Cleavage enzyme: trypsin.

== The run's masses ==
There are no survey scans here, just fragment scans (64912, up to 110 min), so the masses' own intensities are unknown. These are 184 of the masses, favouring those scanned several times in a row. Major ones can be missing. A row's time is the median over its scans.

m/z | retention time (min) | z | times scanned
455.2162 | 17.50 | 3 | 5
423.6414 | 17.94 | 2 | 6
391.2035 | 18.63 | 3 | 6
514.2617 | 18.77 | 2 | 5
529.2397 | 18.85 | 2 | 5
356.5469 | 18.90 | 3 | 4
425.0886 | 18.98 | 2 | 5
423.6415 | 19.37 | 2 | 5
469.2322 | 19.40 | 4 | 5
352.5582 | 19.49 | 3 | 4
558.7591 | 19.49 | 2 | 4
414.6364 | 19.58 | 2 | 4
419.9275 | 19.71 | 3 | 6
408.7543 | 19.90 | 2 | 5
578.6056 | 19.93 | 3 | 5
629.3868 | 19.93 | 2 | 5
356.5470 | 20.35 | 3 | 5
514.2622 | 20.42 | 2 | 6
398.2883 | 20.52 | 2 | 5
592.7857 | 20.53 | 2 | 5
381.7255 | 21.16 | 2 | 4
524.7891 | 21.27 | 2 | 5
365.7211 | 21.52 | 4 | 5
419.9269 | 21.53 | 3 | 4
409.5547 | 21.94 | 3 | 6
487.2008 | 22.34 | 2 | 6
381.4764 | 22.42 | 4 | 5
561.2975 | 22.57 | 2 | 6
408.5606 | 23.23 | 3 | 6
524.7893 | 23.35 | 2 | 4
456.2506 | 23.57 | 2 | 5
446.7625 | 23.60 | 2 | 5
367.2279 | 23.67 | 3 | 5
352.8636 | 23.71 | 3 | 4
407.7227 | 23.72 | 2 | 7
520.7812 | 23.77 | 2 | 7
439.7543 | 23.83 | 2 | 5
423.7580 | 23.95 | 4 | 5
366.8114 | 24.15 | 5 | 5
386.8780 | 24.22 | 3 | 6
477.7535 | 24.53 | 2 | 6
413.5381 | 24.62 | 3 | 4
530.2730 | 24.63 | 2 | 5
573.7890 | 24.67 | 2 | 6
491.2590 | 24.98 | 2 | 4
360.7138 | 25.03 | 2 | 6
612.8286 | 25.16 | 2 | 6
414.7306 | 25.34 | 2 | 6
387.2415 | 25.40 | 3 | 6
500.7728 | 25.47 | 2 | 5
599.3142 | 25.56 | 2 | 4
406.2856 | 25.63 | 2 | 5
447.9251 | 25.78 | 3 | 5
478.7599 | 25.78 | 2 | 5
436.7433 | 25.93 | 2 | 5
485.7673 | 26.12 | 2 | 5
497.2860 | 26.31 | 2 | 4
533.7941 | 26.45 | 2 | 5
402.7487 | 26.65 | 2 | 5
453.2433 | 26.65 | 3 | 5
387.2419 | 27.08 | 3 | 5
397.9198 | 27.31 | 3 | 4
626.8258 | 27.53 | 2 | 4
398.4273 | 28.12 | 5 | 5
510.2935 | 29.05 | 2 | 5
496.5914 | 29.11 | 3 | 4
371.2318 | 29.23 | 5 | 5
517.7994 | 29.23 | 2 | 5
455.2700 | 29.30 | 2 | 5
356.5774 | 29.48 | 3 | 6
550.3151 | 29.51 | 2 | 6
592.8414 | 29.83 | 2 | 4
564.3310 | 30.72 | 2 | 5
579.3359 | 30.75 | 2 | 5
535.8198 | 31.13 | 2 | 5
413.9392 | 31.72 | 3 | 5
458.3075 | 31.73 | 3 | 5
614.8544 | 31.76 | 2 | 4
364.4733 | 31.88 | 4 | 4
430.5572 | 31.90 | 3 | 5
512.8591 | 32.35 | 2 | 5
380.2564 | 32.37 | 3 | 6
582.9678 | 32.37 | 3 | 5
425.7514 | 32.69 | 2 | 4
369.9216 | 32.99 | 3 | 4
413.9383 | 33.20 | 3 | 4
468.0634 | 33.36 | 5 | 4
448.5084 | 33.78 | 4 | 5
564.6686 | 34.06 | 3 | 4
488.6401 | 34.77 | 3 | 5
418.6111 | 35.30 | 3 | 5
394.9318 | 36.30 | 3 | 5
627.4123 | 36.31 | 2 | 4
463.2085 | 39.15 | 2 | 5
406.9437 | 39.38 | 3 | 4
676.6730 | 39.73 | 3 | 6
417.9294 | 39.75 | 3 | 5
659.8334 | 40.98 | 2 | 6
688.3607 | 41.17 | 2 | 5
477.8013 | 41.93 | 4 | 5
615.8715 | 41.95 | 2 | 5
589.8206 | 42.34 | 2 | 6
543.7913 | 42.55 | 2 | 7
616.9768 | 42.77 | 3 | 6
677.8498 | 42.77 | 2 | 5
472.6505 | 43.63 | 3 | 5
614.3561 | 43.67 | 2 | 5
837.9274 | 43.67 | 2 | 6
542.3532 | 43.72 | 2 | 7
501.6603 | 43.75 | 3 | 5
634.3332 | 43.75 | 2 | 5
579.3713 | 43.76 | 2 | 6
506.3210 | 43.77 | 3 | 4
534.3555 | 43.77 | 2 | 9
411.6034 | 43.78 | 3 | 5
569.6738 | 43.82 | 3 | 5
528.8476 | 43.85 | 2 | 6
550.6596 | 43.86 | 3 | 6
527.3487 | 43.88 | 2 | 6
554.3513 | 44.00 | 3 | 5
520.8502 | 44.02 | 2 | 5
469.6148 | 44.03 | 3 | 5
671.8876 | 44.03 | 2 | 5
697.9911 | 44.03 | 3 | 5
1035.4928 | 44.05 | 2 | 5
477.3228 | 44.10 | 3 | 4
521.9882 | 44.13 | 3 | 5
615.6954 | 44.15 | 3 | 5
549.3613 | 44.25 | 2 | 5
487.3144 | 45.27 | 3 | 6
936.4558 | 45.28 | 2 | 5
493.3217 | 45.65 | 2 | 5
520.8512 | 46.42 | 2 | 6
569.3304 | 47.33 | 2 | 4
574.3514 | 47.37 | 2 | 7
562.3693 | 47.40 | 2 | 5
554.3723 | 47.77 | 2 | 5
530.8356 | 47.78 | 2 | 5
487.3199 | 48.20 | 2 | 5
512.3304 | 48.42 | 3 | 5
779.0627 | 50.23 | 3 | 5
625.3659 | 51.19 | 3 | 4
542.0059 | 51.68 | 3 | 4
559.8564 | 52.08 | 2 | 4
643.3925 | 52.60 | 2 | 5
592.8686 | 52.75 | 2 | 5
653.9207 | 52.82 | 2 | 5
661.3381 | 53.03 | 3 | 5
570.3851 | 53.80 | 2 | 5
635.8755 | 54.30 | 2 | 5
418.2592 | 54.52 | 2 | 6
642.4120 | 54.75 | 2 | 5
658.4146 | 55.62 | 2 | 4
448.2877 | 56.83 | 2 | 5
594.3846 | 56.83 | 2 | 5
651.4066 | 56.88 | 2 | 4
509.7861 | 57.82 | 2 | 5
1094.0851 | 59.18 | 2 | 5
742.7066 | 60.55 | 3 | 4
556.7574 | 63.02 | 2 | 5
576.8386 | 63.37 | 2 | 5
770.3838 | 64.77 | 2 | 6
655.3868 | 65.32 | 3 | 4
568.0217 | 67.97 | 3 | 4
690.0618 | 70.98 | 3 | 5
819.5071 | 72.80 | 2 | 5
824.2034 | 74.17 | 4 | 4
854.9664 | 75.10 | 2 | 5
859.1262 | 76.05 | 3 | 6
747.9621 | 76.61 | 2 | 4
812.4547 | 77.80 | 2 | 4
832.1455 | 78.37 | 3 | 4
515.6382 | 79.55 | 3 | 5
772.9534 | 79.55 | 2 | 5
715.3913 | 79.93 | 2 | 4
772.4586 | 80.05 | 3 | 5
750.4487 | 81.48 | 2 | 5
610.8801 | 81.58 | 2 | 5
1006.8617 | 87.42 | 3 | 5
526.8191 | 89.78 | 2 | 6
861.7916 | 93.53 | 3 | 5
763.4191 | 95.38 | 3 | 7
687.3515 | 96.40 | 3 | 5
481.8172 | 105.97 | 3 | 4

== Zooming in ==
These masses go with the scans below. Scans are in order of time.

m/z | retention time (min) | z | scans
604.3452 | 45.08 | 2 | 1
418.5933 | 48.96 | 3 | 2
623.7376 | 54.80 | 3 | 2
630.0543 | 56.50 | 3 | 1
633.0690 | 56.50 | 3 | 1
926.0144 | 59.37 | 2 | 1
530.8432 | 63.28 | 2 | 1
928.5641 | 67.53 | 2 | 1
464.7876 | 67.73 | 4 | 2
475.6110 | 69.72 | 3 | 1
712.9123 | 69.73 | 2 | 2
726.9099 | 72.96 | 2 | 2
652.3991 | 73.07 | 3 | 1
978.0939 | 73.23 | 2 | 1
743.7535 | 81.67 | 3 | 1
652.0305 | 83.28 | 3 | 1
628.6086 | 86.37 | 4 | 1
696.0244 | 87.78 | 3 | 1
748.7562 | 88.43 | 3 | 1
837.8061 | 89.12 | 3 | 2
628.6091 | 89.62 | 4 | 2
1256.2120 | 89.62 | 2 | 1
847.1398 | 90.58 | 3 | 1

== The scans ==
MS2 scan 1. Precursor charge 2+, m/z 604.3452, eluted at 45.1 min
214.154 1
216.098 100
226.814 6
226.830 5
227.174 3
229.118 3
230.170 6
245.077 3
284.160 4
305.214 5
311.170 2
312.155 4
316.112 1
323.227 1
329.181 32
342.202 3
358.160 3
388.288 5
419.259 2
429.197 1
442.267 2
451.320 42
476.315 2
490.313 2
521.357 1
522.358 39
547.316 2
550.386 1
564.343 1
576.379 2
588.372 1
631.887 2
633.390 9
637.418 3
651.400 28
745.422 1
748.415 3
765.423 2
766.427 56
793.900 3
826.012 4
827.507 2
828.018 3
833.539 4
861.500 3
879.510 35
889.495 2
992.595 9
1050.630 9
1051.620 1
Shortlist:
1. SQILDEAK[+304.2071] (99%)
Peak labels:
* 216.098 = b2
* 227.174 = int(IL)
* 229.118 = int(LD)
* 245.077 = int(DE)
* 305.214 = intact tag
* 311.170 = b3-H2O
* 312.155 = b3-NH3
* 316.112 = int(DEA)
* 329.181 = b3
* 342.202 = int(ILD)
* 358.160 = int(LDE)
* 429.197 = int(LDEA)
* 442.267 = b4
* 451.320 = y1
* 522.358 = y2
* 633.390 = y3-H2O
* 651.400 = y3
* 748.415 = y4-H2O
* 766.427 = y4
* 861.500 = y5-H2O
* 879.510 = y5
* 992.595 = y6

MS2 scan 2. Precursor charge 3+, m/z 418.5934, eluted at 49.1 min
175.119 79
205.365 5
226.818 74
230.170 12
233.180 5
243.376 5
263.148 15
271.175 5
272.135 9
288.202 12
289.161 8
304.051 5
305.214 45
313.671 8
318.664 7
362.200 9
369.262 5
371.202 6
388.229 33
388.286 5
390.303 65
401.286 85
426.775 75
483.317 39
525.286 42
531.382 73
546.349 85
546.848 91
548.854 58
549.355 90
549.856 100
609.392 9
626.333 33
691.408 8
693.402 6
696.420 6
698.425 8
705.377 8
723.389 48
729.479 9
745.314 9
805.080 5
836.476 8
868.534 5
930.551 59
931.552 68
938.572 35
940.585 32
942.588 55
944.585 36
Shortlist:
1. [+304.2071]-LLPTHVNR (99%)
Peak labels:
* 175.119 = y1
* 263.148 = y4^2
* 272.135 = y2-NH3
* 289.161 = y2
* 305.214 = intact tag
* 313.671 = y5^2
* 362.200 = y6^2
* 371.202 = y3-NH3
* 388.229 = y3
* 390.303 = a1
* 525.286 = y4
* 531.382 = b2
* 626.333 = y5
* 705.377 = y6-H2O
* 723.389 = y6
* 729.479 = b4
* 836.476 = y7

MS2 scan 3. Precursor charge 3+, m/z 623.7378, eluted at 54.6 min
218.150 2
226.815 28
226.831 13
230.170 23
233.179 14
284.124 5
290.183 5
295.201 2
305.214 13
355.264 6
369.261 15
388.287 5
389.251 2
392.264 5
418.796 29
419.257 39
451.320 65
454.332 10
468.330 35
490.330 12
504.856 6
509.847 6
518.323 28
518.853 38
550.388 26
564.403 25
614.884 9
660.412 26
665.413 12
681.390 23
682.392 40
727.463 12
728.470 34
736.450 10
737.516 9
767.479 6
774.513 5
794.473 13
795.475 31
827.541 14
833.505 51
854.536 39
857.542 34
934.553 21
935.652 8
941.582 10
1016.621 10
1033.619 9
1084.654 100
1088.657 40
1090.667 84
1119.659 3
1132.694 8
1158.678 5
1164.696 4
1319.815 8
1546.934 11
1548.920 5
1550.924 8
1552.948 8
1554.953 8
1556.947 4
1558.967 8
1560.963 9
Shortlist:
1. [+304.2071]-K[+304.2071]VVTPADVK[+304.2071] (99%)
Peak labels:
* 284.124 = int(PAD)
* 305.214 = intact tag
* 369.261 = b1^2
* 418.796 = b2^2
* 451.320 = y1
* 468.330 = b3^2
* 509.847 = b4-H2O^2
* 518.853 = b4^2
* 550.388 = y2
* 660.412 = b7^2
* 665.413 = y3
* 736.450 = y4
* 737.516 = b1
* 833.505 = y5
* 934.553 = y6
* 935.652 = b3
* 1033.619 = y7
* 1132.694 = y8
* 1319.815 = b7

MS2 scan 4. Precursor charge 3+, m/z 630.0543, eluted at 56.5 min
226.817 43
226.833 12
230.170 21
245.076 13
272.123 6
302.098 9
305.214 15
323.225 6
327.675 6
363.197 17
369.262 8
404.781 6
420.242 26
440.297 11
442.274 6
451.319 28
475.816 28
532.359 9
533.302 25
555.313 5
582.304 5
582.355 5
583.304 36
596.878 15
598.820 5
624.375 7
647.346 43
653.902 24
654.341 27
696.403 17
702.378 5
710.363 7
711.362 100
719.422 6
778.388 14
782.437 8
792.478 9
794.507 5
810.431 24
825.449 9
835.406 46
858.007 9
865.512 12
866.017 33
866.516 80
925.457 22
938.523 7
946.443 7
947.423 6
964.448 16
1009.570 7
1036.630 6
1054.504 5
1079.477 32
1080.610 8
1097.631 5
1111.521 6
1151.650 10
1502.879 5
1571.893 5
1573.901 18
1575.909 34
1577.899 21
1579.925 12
Shortlist:
1. [+304.2071]-K[+304.2071]AAALENMK[+304.2071] (99%)
Peak labels:
* 305.214 = intact tag
* 369.262 = b1^2
* 404.781 = b2^2
* 440.297 = b3^2
* 451.319 = y1
* 475.816 = b4^2
* 532.359 = b5^2
* 582.355 = y2
* 596.878 = b6^2
* 624.375 = p-NH3^3
* 653.902 = b7^2
* 696.403 = y3
* 719.422 = b8^2
* 825.449 = y4
* 938.523 = y5
* 1009.570 = y6
* 1080.610 = y7
* 1151.650 = y8
Another precursor seems to contribute: [+304.2071]-DYAGVDEGMNGLSTR, charge 3, m/z 630.31; its peaks: y3 363.197, y5 533.302, b2 583.304, y6 647.346, b3 654.341, b4 711.362, y7 778.388, b5 810.431, y8 835.406, b6 925.457, y9 964.448, b7 1054.504, y10 1079.477, b8 1111.521

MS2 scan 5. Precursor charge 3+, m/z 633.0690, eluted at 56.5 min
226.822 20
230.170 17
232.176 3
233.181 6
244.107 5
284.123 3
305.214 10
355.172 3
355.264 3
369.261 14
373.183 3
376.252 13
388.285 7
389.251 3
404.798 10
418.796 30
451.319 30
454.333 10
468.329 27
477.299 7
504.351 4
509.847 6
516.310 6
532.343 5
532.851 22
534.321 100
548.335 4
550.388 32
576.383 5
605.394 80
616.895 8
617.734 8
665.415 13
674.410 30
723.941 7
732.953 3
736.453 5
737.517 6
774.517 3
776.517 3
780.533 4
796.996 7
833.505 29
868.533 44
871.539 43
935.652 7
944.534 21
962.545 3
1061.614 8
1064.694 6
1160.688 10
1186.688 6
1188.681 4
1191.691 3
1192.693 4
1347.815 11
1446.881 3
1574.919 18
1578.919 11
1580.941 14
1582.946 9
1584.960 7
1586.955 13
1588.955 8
Relative to scan 3, this peptide measures about 27.99 Da heavier. The peaks in common include scan 3's b2^2, b3, b3^2, y1, y2, y3, y4 and y5. Moved by the same mass, divided by the ion's charge: that scan's b4^2 to 532.851, b7 to 1347.815, b7^2 to 674.410, y6 to 962.545, y7 to 1061.614.
Shortlist:
1. [+304.2071]-K[+304.2071]VVT[+27.9949]PADVK[+304.2071] (90%)
Peak labels:
* 284.123 = int(PAD)
* 305.214 = intact tag
* 369.261 = b1^2
* 418.796 = b2^2
* 451.319 = y1
* 468.329 = b3^2
* 532.851 = b4^2
* 550.388 = y2
* 616.895 = b6^2
* 665.415 = y3
* 674.410 = b7^2
* 723.941 = b8^2
* 736.453 = y4
* 737.517 = b1
* 833.505 = y5
* 935.652 = b3
* 944.534 = y6-H2O
* 962.545 = y6
* 1061.614 = y7
* 1064.694 = b4
* 1160.688 = y8
* 1347.815 = b7
* 1446.881 = b8

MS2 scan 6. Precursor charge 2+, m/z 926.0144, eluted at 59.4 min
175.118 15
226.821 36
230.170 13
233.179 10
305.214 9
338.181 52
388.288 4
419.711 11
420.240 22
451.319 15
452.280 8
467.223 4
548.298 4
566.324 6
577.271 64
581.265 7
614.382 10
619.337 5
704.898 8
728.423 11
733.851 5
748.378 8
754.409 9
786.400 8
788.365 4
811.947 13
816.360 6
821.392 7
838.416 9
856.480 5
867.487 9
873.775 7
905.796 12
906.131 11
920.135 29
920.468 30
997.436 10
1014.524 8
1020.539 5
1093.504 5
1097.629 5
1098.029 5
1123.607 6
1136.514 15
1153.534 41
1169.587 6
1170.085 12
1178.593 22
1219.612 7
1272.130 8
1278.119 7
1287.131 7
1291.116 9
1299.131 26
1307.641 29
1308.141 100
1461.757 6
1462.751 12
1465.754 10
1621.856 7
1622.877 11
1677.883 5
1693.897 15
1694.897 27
Shortlist:
1. [+304.2071]-FNSTLQQNYK[+304.2071] (90%)
Peak labels:
* 305.214 = intact tag
* 451.319 = y1
* 452.280 = b1
* 566.324 = b2
* 614.382 = y2
* 728.423 = y3
* 754.409 = b4
* 856.480 = y4
* 867.487 = b5
* 1097.629 = y6
* 1123.607 = b7
Another precursor seems to contribute: [+304.2071]-DQAEK[+304.2071]EVVDWETRNEYR, charge 3, m/z 925.81; its peaks: y1 175.118, y2 338.181, y3 467.223, b2 548.298, y4 581.265, b3 619.337, b4 748.378, y6 838.416, y8 1153.534, b9 1622.877

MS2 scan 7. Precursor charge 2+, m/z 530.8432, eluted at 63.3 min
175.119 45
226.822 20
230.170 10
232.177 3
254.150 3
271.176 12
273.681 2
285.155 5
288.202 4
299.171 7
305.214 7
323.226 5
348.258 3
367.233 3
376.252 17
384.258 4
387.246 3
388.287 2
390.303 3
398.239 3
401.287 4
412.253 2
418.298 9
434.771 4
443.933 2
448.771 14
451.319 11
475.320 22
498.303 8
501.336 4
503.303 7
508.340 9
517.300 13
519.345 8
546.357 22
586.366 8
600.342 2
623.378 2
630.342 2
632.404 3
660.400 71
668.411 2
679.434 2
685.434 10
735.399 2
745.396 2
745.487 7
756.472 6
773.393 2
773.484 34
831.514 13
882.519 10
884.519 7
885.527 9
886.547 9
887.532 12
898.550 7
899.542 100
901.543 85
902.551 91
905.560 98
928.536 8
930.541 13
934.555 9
Shortlist:
1. [+304.2071]-AVANLLR (99%)
Peak labels:
* 175.119 = y1
* 271.176 = y2-NH3
* 285.155 = int(VAN)
* 288.202 = y2
* 299.171 = int(ANL)
* 305.214 = intact tag
* 348.258 = a1
* 376.252 = b1
* 384.258 = y3-NH3
* 398.239 = int(VANL)
* 401.287 = y3
* 412.253 = int(ANLL)
* 475.320 = b2
* 498.303 = y4-NH3
* 546.357 = b3
* 586.366 = y5
* 632.404 = a4
* 660.400 = b4
* 668.411 = y6-NH3
* 685.434 = y6
* 745.487 = a5
* 773.484 = b5

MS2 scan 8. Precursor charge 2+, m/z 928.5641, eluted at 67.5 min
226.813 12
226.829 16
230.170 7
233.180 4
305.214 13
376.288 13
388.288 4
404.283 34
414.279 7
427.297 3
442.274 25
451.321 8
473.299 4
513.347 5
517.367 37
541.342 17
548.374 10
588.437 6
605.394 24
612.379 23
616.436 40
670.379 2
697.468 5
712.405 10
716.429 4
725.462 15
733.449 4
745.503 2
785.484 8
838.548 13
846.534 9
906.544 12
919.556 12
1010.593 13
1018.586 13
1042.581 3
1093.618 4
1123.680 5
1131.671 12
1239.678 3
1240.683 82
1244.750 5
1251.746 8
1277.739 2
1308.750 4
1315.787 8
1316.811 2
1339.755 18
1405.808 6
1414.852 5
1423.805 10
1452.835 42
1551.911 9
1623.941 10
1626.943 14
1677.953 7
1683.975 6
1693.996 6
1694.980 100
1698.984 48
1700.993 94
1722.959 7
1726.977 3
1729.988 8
Shortlist:
1. [+304.2071]-HVAILGDLQGPK[+304.2071] (99%)
Peak labels:
* 305.214 = intact tag
* 414.279 = a1
* 442.274 = b1
* 451.321 = y1
* 513.347 = a2
* 541.342 = b2
* 548.374 = y2
* 605.394 = y3
* 612.379 = b3
* 697.468 = a4
* 716.429 = y4-NH3
* 725.462 = b4
* 733.449 = y4
* 838.548 = b5
* 846.534 = y5
* 919.556 = p-H2O^2
* 1010.593 = b7
* 1018.586 = y7
* 1123.680 = b8
* 1131.671 = y8
* 1244.750 = y9
* 1251.746 = b9
* 1308.750 = b10
* 1315.787 = y10
* 1405.808 = b11
* 1414.852 = y11

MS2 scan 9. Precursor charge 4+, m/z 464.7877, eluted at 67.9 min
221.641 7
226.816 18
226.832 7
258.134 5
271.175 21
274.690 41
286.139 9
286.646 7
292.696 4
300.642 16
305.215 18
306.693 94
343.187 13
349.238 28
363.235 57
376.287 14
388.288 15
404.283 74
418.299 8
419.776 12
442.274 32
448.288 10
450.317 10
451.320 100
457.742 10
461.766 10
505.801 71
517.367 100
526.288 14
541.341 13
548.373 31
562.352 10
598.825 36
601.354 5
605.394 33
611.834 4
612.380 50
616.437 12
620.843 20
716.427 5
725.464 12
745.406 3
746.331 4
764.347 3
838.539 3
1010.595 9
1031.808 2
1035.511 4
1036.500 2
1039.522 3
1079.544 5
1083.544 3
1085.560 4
Same neutral mass as scan 8, at another charge and at about the same time. Recurring here: scan 8's b1, b2, b3, b4, b7, y1, y2 and y3.
Shortlist:
1. [+304.2071]-HVAILGDLQGPK[+304.2071] (99%)
Peak labels:
* 221.641 = b1^2
* 271.175 = b2^2
* 274.690 = y2^2
* 286.139 = int(LGD)
* 305.215 = intact tag
* 306.693 = b3^2
* 363.235 = b4^2
* 419.776 = b5^2
* 442.274 = b1
* 448.288 = b6^2
* 451.320 = y1
* 505.801 = b7^2
* 541.341 = b2
* 548.373 = y2
* 605.394 = y3
* 612.380 = b3
* 716.427 = y4-NH3
* 725.464 = b4
* 1010.595 = b7

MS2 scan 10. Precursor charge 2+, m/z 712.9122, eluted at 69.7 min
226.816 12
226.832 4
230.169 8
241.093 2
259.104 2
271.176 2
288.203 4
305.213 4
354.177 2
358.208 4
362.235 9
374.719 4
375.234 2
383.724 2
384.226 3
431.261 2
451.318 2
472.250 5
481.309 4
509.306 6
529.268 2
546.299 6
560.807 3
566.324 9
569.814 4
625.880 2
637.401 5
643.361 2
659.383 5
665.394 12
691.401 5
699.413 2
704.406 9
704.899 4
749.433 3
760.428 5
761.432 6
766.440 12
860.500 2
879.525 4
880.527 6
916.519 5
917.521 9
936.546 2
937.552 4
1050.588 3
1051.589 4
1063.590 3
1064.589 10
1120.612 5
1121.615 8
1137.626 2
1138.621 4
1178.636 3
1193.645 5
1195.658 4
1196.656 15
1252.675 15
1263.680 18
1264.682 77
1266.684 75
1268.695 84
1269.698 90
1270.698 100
Shortlist:
1. [+304.2071]-GFGVTLGNSLR (99%)
Peak labels:
* 271.176 = y2-NH3
* 288.203 = y2
* 305.213 = intact tag
* 358.208 = y3-NH3
* 362.235 = b1
* 375.234 = y3
* 472.250 = y4-NH3
* 481.309 = a2
* 509.306 = b2
* 529.268 = y5-NH3
* 546.299 = y5
* 566.324 = b3
* 637.401 = a4
* 659.383 = y6
* 665.394 = b4
* 760.428 = y7
* 766.440 = b5
* 879.525 = b6
* 916.519 = y9
* 936.546 = b7
* 1050.588 = b8
* 1051.589 = b8 isotope
* 1063.590 = y10
* 1137.626 = b9

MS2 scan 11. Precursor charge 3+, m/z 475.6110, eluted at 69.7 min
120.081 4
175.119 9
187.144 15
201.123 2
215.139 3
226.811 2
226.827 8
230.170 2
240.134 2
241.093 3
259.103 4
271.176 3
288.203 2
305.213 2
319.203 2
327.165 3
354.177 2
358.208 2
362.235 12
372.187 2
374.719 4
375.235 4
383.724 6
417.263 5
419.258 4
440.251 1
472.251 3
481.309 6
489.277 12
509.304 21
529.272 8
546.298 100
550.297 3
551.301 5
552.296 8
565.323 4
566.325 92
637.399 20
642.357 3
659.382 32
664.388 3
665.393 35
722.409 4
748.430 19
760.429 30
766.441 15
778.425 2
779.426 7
Same neutral mass as scan 10, at another charge and at about the same time. Shared peaks include that scan's b3, b4, b5, y2, y3, y5, y6 and y7.
Shortlist:
1. [+304.2071]-GFGVTLGNSLR (99%)
Peak labels:
* 120.081 = Imm-F
* 175.119 = y1
* 187.144 = int(TL-CO)
* 201.123 = int(VT)
* 215.139 = int(TL)
* 241.093 = int(GNS-H2O)
* 259.103 = int(GNS)
* 271.176 = y2-NH3
* 288.203 = y2
* 305.213 = intact tag
* 358.208 = y3-NH3
* 362.235 = b1
* 372.187 = int(LGNS)
* 375.235 = y3
* 472.251 = y4-NH3
* 481.309 = a2
* 489.277 = y4
* 509.304 = b2
* 529.272 = y5-NH3
* 546.298 = y5
* 566.325 = b3
* 637.399 = a4
* 642.357 = y6-NH3
* 659.382 = y6
* 665.393 = b4
* 748.430 = b5-H2O
* 760.429 = y7
* 766.441 = b5

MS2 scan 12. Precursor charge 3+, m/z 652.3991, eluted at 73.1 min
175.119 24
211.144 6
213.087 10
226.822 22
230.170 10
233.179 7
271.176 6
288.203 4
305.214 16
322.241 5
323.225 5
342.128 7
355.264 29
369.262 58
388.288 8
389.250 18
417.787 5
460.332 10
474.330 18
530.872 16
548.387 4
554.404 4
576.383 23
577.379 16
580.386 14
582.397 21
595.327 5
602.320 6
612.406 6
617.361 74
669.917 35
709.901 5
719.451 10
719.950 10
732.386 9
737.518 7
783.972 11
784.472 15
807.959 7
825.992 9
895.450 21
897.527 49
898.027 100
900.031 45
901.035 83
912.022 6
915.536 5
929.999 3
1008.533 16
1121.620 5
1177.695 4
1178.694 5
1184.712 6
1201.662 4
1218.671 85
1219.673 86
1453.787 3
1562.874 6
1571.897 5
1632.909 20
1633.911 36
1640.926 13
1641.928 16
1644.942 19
Shortlist:
1. [+304.2071]-K[+304.2071]PIIYDVETLR (99%)
Peak labels:
* 175.119 = y1
* 271.176 = y2-NH3
* 288.203 = y2
* 305.214 = intact tag
* 369.262 = b1^2
* 389.250 = y3
* 417.787 = b2^2
* 474.330 = b3^2
* 530.872 = b4^2
* 602.320 = int(PIIYD)
* 612.406 = b5^2
* 617.361 = y5
* 669.917 = b6^2
* 719.451 = b7^2
* 719.950 = b7^2 isotope
* 732.386 = y6
* 737.518 = b1
* 783.972 = b8^2
* 784.472 = b8^2 isotope
* 895.450 = y7
* 1008.533 = y8
* 1121.620 = y9
* 1218.671 = y10
* 1219.673 = y10 isotope

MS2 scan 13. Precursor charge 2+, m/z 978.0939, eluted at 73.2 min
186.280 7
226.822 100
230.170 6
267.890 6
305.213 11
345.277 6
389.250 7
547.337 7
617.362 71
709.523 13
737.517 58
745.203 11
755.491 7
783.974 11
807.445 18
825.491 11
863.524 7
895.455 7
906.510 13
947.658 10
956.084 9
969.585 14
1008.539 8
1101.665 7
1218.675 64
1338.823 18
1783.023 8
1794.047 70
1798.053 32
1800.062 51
The same neutral mass as scan 12, in a different charge state and at about the same time. The peaks in common include scan 12's b1, b8^2, y3, y5, y7, y8 and y10.
Shortlist:
1. [+304.2071]-K[+304.2071]PIIYDVETLR (99%)
Peak labels:
* 305.213 = intact tag
* 389.250 = y3
* 617.362 = y5
* 709.523 = a1
* 737.517 = b1
* 783.974 = b8^2
* 825.491 = b9-H2O^2
* 895.455 = y7
* 947.658 = b3
* 969.585 = p-NH3^2
* 1008.539 = y8
* 1218.675 = y10
* 1338.823 = b6

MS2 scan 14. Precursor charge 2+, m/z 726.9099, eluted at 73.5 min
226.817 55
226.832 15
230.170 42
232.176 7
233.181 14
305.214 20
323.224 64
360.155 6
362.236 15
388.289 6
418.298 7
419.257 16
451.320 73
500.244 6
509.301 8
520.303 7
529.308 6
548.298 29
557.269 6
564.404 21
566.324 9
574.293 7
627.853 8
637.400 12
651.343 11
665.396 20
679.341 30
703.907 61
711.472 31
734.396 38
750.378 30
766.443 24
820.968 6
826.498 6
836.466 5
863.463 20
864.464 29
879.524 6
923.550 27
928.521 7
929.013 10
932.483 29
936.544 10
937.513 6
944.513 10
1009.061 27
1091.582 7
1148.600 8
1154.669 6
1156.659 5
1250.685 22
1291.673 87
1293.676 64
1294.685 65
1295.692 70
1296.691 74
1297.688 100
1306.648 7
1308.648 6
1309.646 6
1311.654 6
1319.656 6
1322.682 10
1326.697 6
Shortlist:
1. [+304.2071]-GFGVTLGNS[+27.9949]LR (35%)
Peak labels:
* 305.214 = intact tag
* 362.236 = b1
* 500.244 = y4-NH3
* 509.301 = b2
* 557.269 = y5-NH3
* 566.324 = b3
* 574.293 = y5
* 637.400 = a4
* 665.396 = b4
* 766.443 = b5
* 879.524 = b6
* 936.544 = b7
* 944.513 = y9
* 1091.582 = y10
* 1148.600 = b9-NH3

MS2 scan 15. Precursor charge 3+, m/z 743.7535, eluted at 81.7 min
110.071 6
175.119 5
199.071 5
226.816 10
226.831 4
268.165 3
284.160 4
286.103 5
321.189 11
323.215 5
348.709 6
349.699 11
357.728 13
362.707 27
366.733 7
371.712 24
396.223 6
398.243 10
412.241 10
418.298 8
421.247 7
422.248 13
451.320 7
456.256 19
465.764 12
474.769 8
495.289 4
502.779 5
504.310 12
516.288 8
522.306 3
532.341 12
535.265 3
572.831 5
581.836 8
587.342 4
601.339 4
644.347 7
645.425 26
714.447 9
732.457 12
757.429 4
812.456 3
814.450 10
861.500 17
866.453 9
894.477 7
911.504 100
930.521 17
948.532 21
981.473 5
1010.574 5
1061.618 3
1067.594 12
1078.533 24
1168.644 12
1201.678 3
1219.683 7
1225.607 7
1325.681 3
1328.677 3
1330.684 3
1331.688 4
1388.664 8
Shortlist:
1. [+304.2071]-INLSESLTGVPGLQVQNR (99%)
Peak labels:
* 175.119 = y1
* 268.165 = int(PGL)
* 396.223 = int(PGLQ)
* 418.298 = b1
* 456.256 = y8^2
* 495.289 = int(PGLQV)
* 516.288 = y4
* 532.341 = b2
* 644.347 = y5
* 645.425 = b3
* 714.447 = b4-H2O
* 732.457 = b4
* 757.429 = y6
* 814.450 = y7
* 861.500 = b5
* 894.477 = y8-NH3
* 911.504 = y8
* 930.521 = b6-H2O
* 948.532 = b6
* 1010.574 = y9
* 1061.618 = b7
* 1067.594 = y10
* 1168.644 = y11
* 1201.678 = b9-H2O
* 1219.683 = b9

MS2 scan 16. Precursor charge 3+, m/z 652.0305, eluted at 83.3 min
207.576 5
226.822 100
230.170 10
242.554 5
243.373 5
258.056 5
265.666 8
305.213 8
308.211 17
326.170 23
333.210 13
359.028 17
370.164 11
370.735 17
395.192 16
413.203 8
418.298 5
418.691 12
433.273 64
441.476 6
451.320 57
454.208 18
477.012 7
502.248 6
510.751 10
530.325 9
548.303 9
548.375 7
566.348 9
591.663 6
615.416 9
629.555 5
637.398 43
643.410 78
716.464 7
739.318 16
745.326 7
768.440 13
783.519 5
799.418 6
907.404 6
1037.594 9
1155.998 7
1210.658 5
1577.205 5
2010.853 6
Shortlist:
1. [+304.2071]-QPIPVESMMWK[+304.2071] (99%)
Peak labels:
* 305.213 = intact tag
* 326.170 = int(PVE)
* 413.203 = int(PVES)
* 433.273 = b1
* 451.320 = y1
* 530.325 = b2
* 615.416 = a3
* 637.398 = y2
* 643.410 = b3
* 768.440 = y3
* 1037.594 = b7-H2O

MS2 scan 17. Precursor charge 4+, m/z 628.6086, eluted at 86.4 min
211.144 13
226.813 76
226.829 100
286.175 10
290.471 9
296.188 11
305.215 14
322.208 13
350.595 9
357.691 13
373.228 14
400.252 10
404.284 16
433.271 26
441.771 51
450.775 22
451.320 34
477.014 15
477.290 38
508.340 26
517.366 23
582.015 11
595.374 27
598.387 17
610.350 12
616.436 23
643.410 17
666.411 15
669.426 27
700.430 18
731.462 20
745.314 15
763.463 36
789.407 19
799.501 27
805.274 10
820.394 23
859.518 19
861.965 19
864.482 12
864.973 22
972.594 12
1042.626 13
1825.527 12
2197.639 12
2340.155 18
Shortlist:
1. [+304.2071]-VIVDQINMVDGFLPASGK[+304.2071] (99%)
Peak labels:
* 305.215 = intact tag
* 373.228 = y5-H2O^2
* 404.284 = b1
* 451.320 = y1
* 508.340 = y2
* 517.366 = b2
* 595.374 = y3
* 616.436 = b3
* 666.411 = y4
* 731.462 = b4
* 763.463 = y5
* 859.518 = b5

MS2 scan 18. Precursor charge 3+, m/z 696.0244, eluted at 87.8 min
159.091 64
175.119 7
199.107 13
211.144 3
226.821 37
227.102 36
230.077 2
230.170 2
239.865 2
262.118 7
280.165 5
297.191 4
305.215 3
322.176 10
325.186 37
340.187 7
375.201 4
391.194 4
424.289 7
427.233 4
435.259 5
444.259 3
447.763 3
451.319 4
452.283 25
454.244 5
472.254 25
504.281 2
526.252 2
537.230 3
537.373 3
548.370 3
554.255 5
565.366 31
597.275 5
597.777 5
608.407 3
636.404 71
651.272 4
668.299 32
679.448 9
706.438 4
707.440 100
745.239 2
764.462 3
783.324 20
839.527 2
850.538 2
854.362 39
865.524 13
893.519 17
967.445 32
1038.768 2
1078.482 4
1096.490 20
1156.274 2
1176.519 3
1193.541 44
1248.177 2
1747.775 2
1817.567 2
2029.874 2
Shortlist:
1. [+304.2071]-FLAAWPEIADNYSER (99%)
Peak labels:
* 159.091 = Imm-W
* 175.119 = y1
* 199.107 = int(PE-CO)
* 227.102 = int(PE)
* 230.077 = int(DN)
* 305.215 = intact tag
* 322.176 = int(PEI-H2O)
* 340.187 = int(PEI)
* 391.194 = y3
* 424.289 = a1
* 452.283 = b1
* 526.252 = int(PEIAD)
* 537.230 = y4-NH3
* 537.373 = a2
* 554.255 = y4
* 565.366 = b2
* 597.275 = y10^2
* 597.777 = y10^2 isotope
* 608.407 = a3
* 636.404 = b3
* 651.272 = y5-NH3
* 668.299 = y5
* 679.448 = a4
* 707.440 = b4
* 783.324 = y6
* 854.362 = y7
* 865.524 = a5
* 893.519 = b5
* 967.445 = y8
* 1078.482 = y9-H2O
* 1096.490 = y9
* 1176.519 = y10-NH3
* 1193.541 = y10

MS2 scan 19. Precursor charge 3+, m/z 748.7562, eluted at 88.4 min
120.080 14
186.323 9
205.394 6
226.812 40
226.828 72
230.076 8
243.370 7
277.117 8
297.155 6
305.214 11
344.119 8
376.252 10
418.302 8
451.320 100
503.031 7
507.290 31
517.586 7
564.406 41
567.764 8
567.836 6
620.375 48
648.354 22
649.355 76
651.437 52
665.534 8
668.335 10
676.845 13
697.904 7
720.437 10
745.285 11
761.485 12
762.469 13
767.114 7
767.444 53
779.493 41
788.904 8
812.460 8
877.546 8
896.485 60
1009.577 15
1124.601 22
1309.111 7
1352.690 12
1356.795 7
Shortlist:
1. [+304.2071]-AMLFELDNNIQSLK[+304.2071] (99%)
Peak labels:
* 120.080 = Imm-F
* 230.076 = int(DN)
* 277.117 = int(FE)
* 305.214 = intact tag
* 344.119 = int(DNN)
* 376.252 = b1
* 451.320 = y1
* 507.290 = b2
* 564.406 = y2
* 620.375 = b3
* 651.437 = y3
* 761.485 = y4-H2O
* 762.469 = y4-NH3
* 767.444 = b4
* 779.493 = y4
* 896.485 = b5
* 1009.577 = b6
* 1124.601 = b7
* 1352.690 = b9

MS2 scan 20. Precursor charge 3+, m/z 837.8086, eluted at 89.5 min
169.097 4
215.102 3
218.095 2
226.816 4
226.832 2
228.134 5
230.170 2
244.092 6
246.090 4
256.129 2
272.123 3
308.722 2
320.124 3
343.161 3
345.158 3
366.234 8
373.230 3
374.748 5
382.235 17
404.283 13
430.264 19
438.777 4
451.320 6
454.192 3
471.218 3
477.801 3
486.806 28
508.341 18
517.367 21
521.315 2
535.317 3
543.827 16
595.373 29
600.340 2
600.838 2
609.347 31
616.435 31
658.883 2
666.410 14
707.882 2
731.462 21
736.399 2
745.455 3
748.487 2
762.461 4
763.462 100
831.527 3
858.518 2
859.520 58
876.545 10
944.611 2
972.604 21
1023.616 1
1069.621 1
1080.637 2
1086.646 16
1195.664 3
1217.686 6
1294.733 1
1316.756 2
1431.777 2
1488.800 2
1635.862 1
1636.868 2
The same neutral mass as scan 17, at another charge, but 3 min later. Recurring here: scan 17's b3, b4, b5, y1, y2, y3, y4 and y5.
Shortlist:
1. [+304.2071]-VIVDQINMVDGFLPASGK[+304.2071] (99%)
Peak labels:
* 169.097 = int(PA)
* 215.102 = int(VD)
* 218.095 = int(NM-CO)
* 228.134 = int(IN)
* 244.092 = int(DQ)
* 246.090 = int(NM)
* 256.129 = int(PAS)
* 272.123 = int(VDG)
* 320.124 = int(DGF)
* 343.161 = int(VDQ)
* 345.158 = int(NMV)
* 373.230 = y5-H2O^2
* 382.235 = y5^2
* 404.283 = b1
* 430.264 = y6-NH3^2
* 438.777 = y6^2
* 451.320 = y1
* 471.218 = int(DQIN)
* 508.341 = y2
* 517.367 = b2
* 595.373 = y3
* 616.435 = b3
* 666.410 = y4
* 731.462 = b4
* 745.455 = y5-H2O
* 763.462 = y5
* 831.527 = a5
* 859.520 = b5
* 876.545 = y6
* 944.611 = a6
* 972.604 = b6
* 1023.616 = y7
* 1069.621 = b7-NH3
* 1080.637 = y8
* 1086.646 = b7
* 1195.664 = y9
* 1217.686 = b8
* 1294.733 = y10
* 1316.756 = b9
* 1431.777 = b10
* 1488.800 = b11
* 1635.862 = b12
* 1636.868 = b12 isotope

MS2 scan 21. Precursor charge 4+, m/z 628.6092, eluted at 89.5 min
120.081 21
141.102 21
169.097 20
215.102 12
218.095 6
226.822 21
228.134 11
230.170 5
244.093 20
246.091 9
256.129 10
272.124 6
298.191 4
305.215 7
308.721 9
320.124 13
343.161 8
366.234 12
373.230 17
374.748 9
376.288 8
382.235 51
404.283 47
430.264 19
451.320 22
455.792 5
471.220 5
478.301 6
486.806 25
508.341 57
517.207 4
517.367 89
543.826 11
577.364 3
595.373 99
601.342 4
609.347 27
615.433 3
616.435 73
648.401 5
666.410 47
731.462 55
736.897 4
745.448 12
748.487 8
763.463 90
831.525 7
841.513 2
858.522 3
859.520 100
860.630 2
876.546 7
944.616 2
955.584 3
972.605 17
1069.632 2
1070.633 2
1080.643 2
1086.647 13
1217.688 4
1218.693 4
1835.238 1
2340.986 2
The same precursor as scan 17, but 3 min later. Recurring here: that scan's b3, b4, b5, y1, y2, y3, y4 and y5.
Shortlist:
1. [+304.2071]-VIVDQINMVDGFLPASGK[+304.2071] (99%)
Peak labels:
* 120.081 = Imm-F
* 141.102 = int(PA-CO)
* 169.097 = int(PA)
* 215.102 = int(VD)
* 218.095 = int(NM-CO)
* 228.134 = int(IN)
* 244.093 = int(DQ)
* 246.091 = int(NM)
* 256.129 = int(PAS)
* 272.124 = int(VDG)
* 298.191 = y3^2
* 305.215 = intact tag
* 320.124 = int(DGF)
* 343.161 = int(VDQ)
* 373.230 = y5-H2O^2
* 376.288 = a1
* 382.235 = y5^2
* 404.283 = b1
* 430.264 = y6-NH3^2
* 451.320 = y1
* 471.220 = int(DQIN)
* 508.341 = y2
* 517.367 = b2
* 577.364 = y3-H2O
* 595.373 = y3
* 616.435 = b3
* 648.401 = y4-H2O
* 666.410 = y4
* 731.462 = b4
* 745.448 = y5-H2O
* 763.463 = y5
* 831.525 = a5
* 841.513 = b5-H2O
* 859.520 = b5
* 876.546 = y6
* 944.616 = a6
* 955.584 = b6-NH3
* 972.605 = b6
* 1080.643 = y8
* 1086.647 = b7
* 1217.688 = b8
* 1218.693 = b8 isotope

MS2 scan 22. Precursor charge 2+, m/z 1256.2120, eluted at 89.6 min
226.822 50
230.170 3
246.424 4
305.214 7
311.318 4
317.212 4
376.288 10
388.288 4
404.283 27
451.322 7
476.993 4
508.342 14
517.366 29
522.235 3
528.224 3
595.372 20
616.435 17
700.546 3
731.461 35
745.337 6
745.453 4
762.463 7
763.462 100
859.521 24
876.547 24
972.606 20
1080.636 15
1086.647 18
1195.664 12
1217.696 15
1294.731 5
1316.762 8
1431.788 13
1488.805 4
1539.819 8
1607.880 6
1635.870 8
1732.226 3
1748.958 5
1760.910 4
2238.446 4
The same neutral mass as scan 21, at another charge and at about the same time. The peaks in common include that scan's b7, b8, y1, y2, y3, y5, y6 and y8.
Shortlist:
1. [+304.2071]-VIVDQINMVDGFLPASGK[+304.2071] (99%)
Peak labels:
* 305.214 = intact tag
* 376.288 = a1
* 404.283 = b1
* 451.322 = y1
* 508.342 = y2
* 517.366 = b2
* 595.372 = y3
* 616.435 = b3
* 731.461 = b4
* 745.453 = y5-H2O
* 763.462 = y5
* 859.521 = b5
* 876.547 = y6
* 972.606 = b6
* 1080.636 = y8
* 1086.647 = b7
* 1195.664 = y9
* 1217.696 = b8
* 1294.731 = y10
* 1316.762 = b9
* 1431.788 = b10
* 1488.805 = b11
* 1539.819 = y12
* 1607.880 = a12
* 1635.870 = b12
* 1748.958 = b13

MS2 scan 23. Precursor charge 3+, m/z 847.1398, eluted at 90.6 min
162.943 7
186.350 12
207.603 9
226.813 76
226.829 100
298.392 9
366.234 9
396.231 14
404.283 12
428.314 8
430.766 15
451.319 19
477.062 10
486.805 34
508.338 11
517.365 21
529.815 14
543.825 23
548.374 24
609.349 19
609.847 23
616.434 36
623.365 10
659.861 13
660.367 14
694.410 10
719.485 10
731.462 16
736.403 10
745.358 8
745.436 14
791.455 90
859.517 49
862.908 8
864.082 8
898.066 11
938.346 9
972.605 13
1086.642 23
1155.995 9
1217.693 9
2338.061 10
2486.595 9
Relative to scan 22, the neutral mass is about 27.99 Da heavier. The peaks in common include scan 22's b3, b4, b5, b6, b7, b8, y1 and y2. Moved by the same mass: scan 22's y3 to 623.365, y5 to 791.455.
Shortlist:
1. [+304.2071]-VIVDQINMVDGFLPAS[+27.9949]GK[+304.2071] (90%)
Peak labels:
* 396.231 = y5^2
* 404.283 = b1
* 451.319 = y1
* 508.338 = y2
* 517.365 = b2
* 616.434 = b3
* 623.365 = y3
* 694.410 = y4
* 731.462 = b4
* 791.455 = y5
* 859.517 = b5
* 972.605 = b6
* 1086.642 = b7
* 1217.693 = b8

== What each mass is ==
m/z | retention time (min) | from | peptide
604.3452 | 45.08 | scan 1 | SQILDEAK[+304.2071]
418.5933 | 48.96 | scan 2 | [+304.2071]-LLPTHVNR
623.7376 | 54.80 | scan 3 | [+304.2071]-K[+304.2071]VVTPADVK[+304.2071]
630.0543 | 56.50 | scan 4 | [+304.2071]-K[+304.2071]AAALENMK[+304.2071]
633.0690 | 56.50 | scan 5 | [+304.2071]-K[+304.2071]VVT[+27.9949]PADVK[+304.2071]
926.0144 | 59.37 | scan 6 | [+304.2071]-FNSTLQQNYK[+304.2071]
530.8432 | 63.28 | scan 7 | [+304.2071]-AVANLLR
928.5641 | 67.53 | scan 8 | [+304.2071]-HVAILGDLQGPK[+304.2071]
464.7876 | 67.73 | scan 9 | [+304.2071]-HVAILGDLQGPK[+304.2071]
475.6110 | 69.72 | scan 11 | [+304.2071]-GFGVTLGNSLR
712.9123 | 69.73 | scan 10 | [+304.2071]-GFGVTLGNSLR
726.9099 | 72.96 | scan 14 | [+304.2071]-GFGVTLGNS[+27.9949]LR (only a guess)
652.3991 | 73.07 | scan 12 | [+304.2071]-K[+304.2071]PIIYDVETLR
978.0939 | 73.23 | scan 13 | [+304.2071]-K[+304.2071]PIIYDVETLR
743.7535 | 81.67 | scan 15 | [+304.2071]-INLSESLTGVPGLQVQNR
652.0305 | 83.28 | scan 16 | [+304.2071]-QPIPVESMMWK[+304.2071]
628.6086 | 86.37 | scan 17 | [+304.2071]-VIVDQINMVDGFLPASGK[+304.2071]
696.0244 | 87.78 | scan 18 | [+304.2071]-FLAAWPEIADNYSER
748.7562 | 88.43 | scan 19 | [+304.2071]-AMLFELDNNIQSLK[+304.2071]
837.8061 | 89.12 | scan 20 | [+304.2071]-VIVDQINMVDGFLPASGK[+304.2071]
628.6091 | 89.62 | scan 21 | [+304.2071]-VIVDQINMVDGFLPASGK[+304.2071]
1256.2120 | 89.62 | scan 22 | [+304.2071]-VIVDQINMVDGFLPASGK[+304.2071]
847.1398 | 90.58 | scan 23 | [+304.2071]-VIVDQINMVDGFLPAS[+27.9949]GK[+304.2071]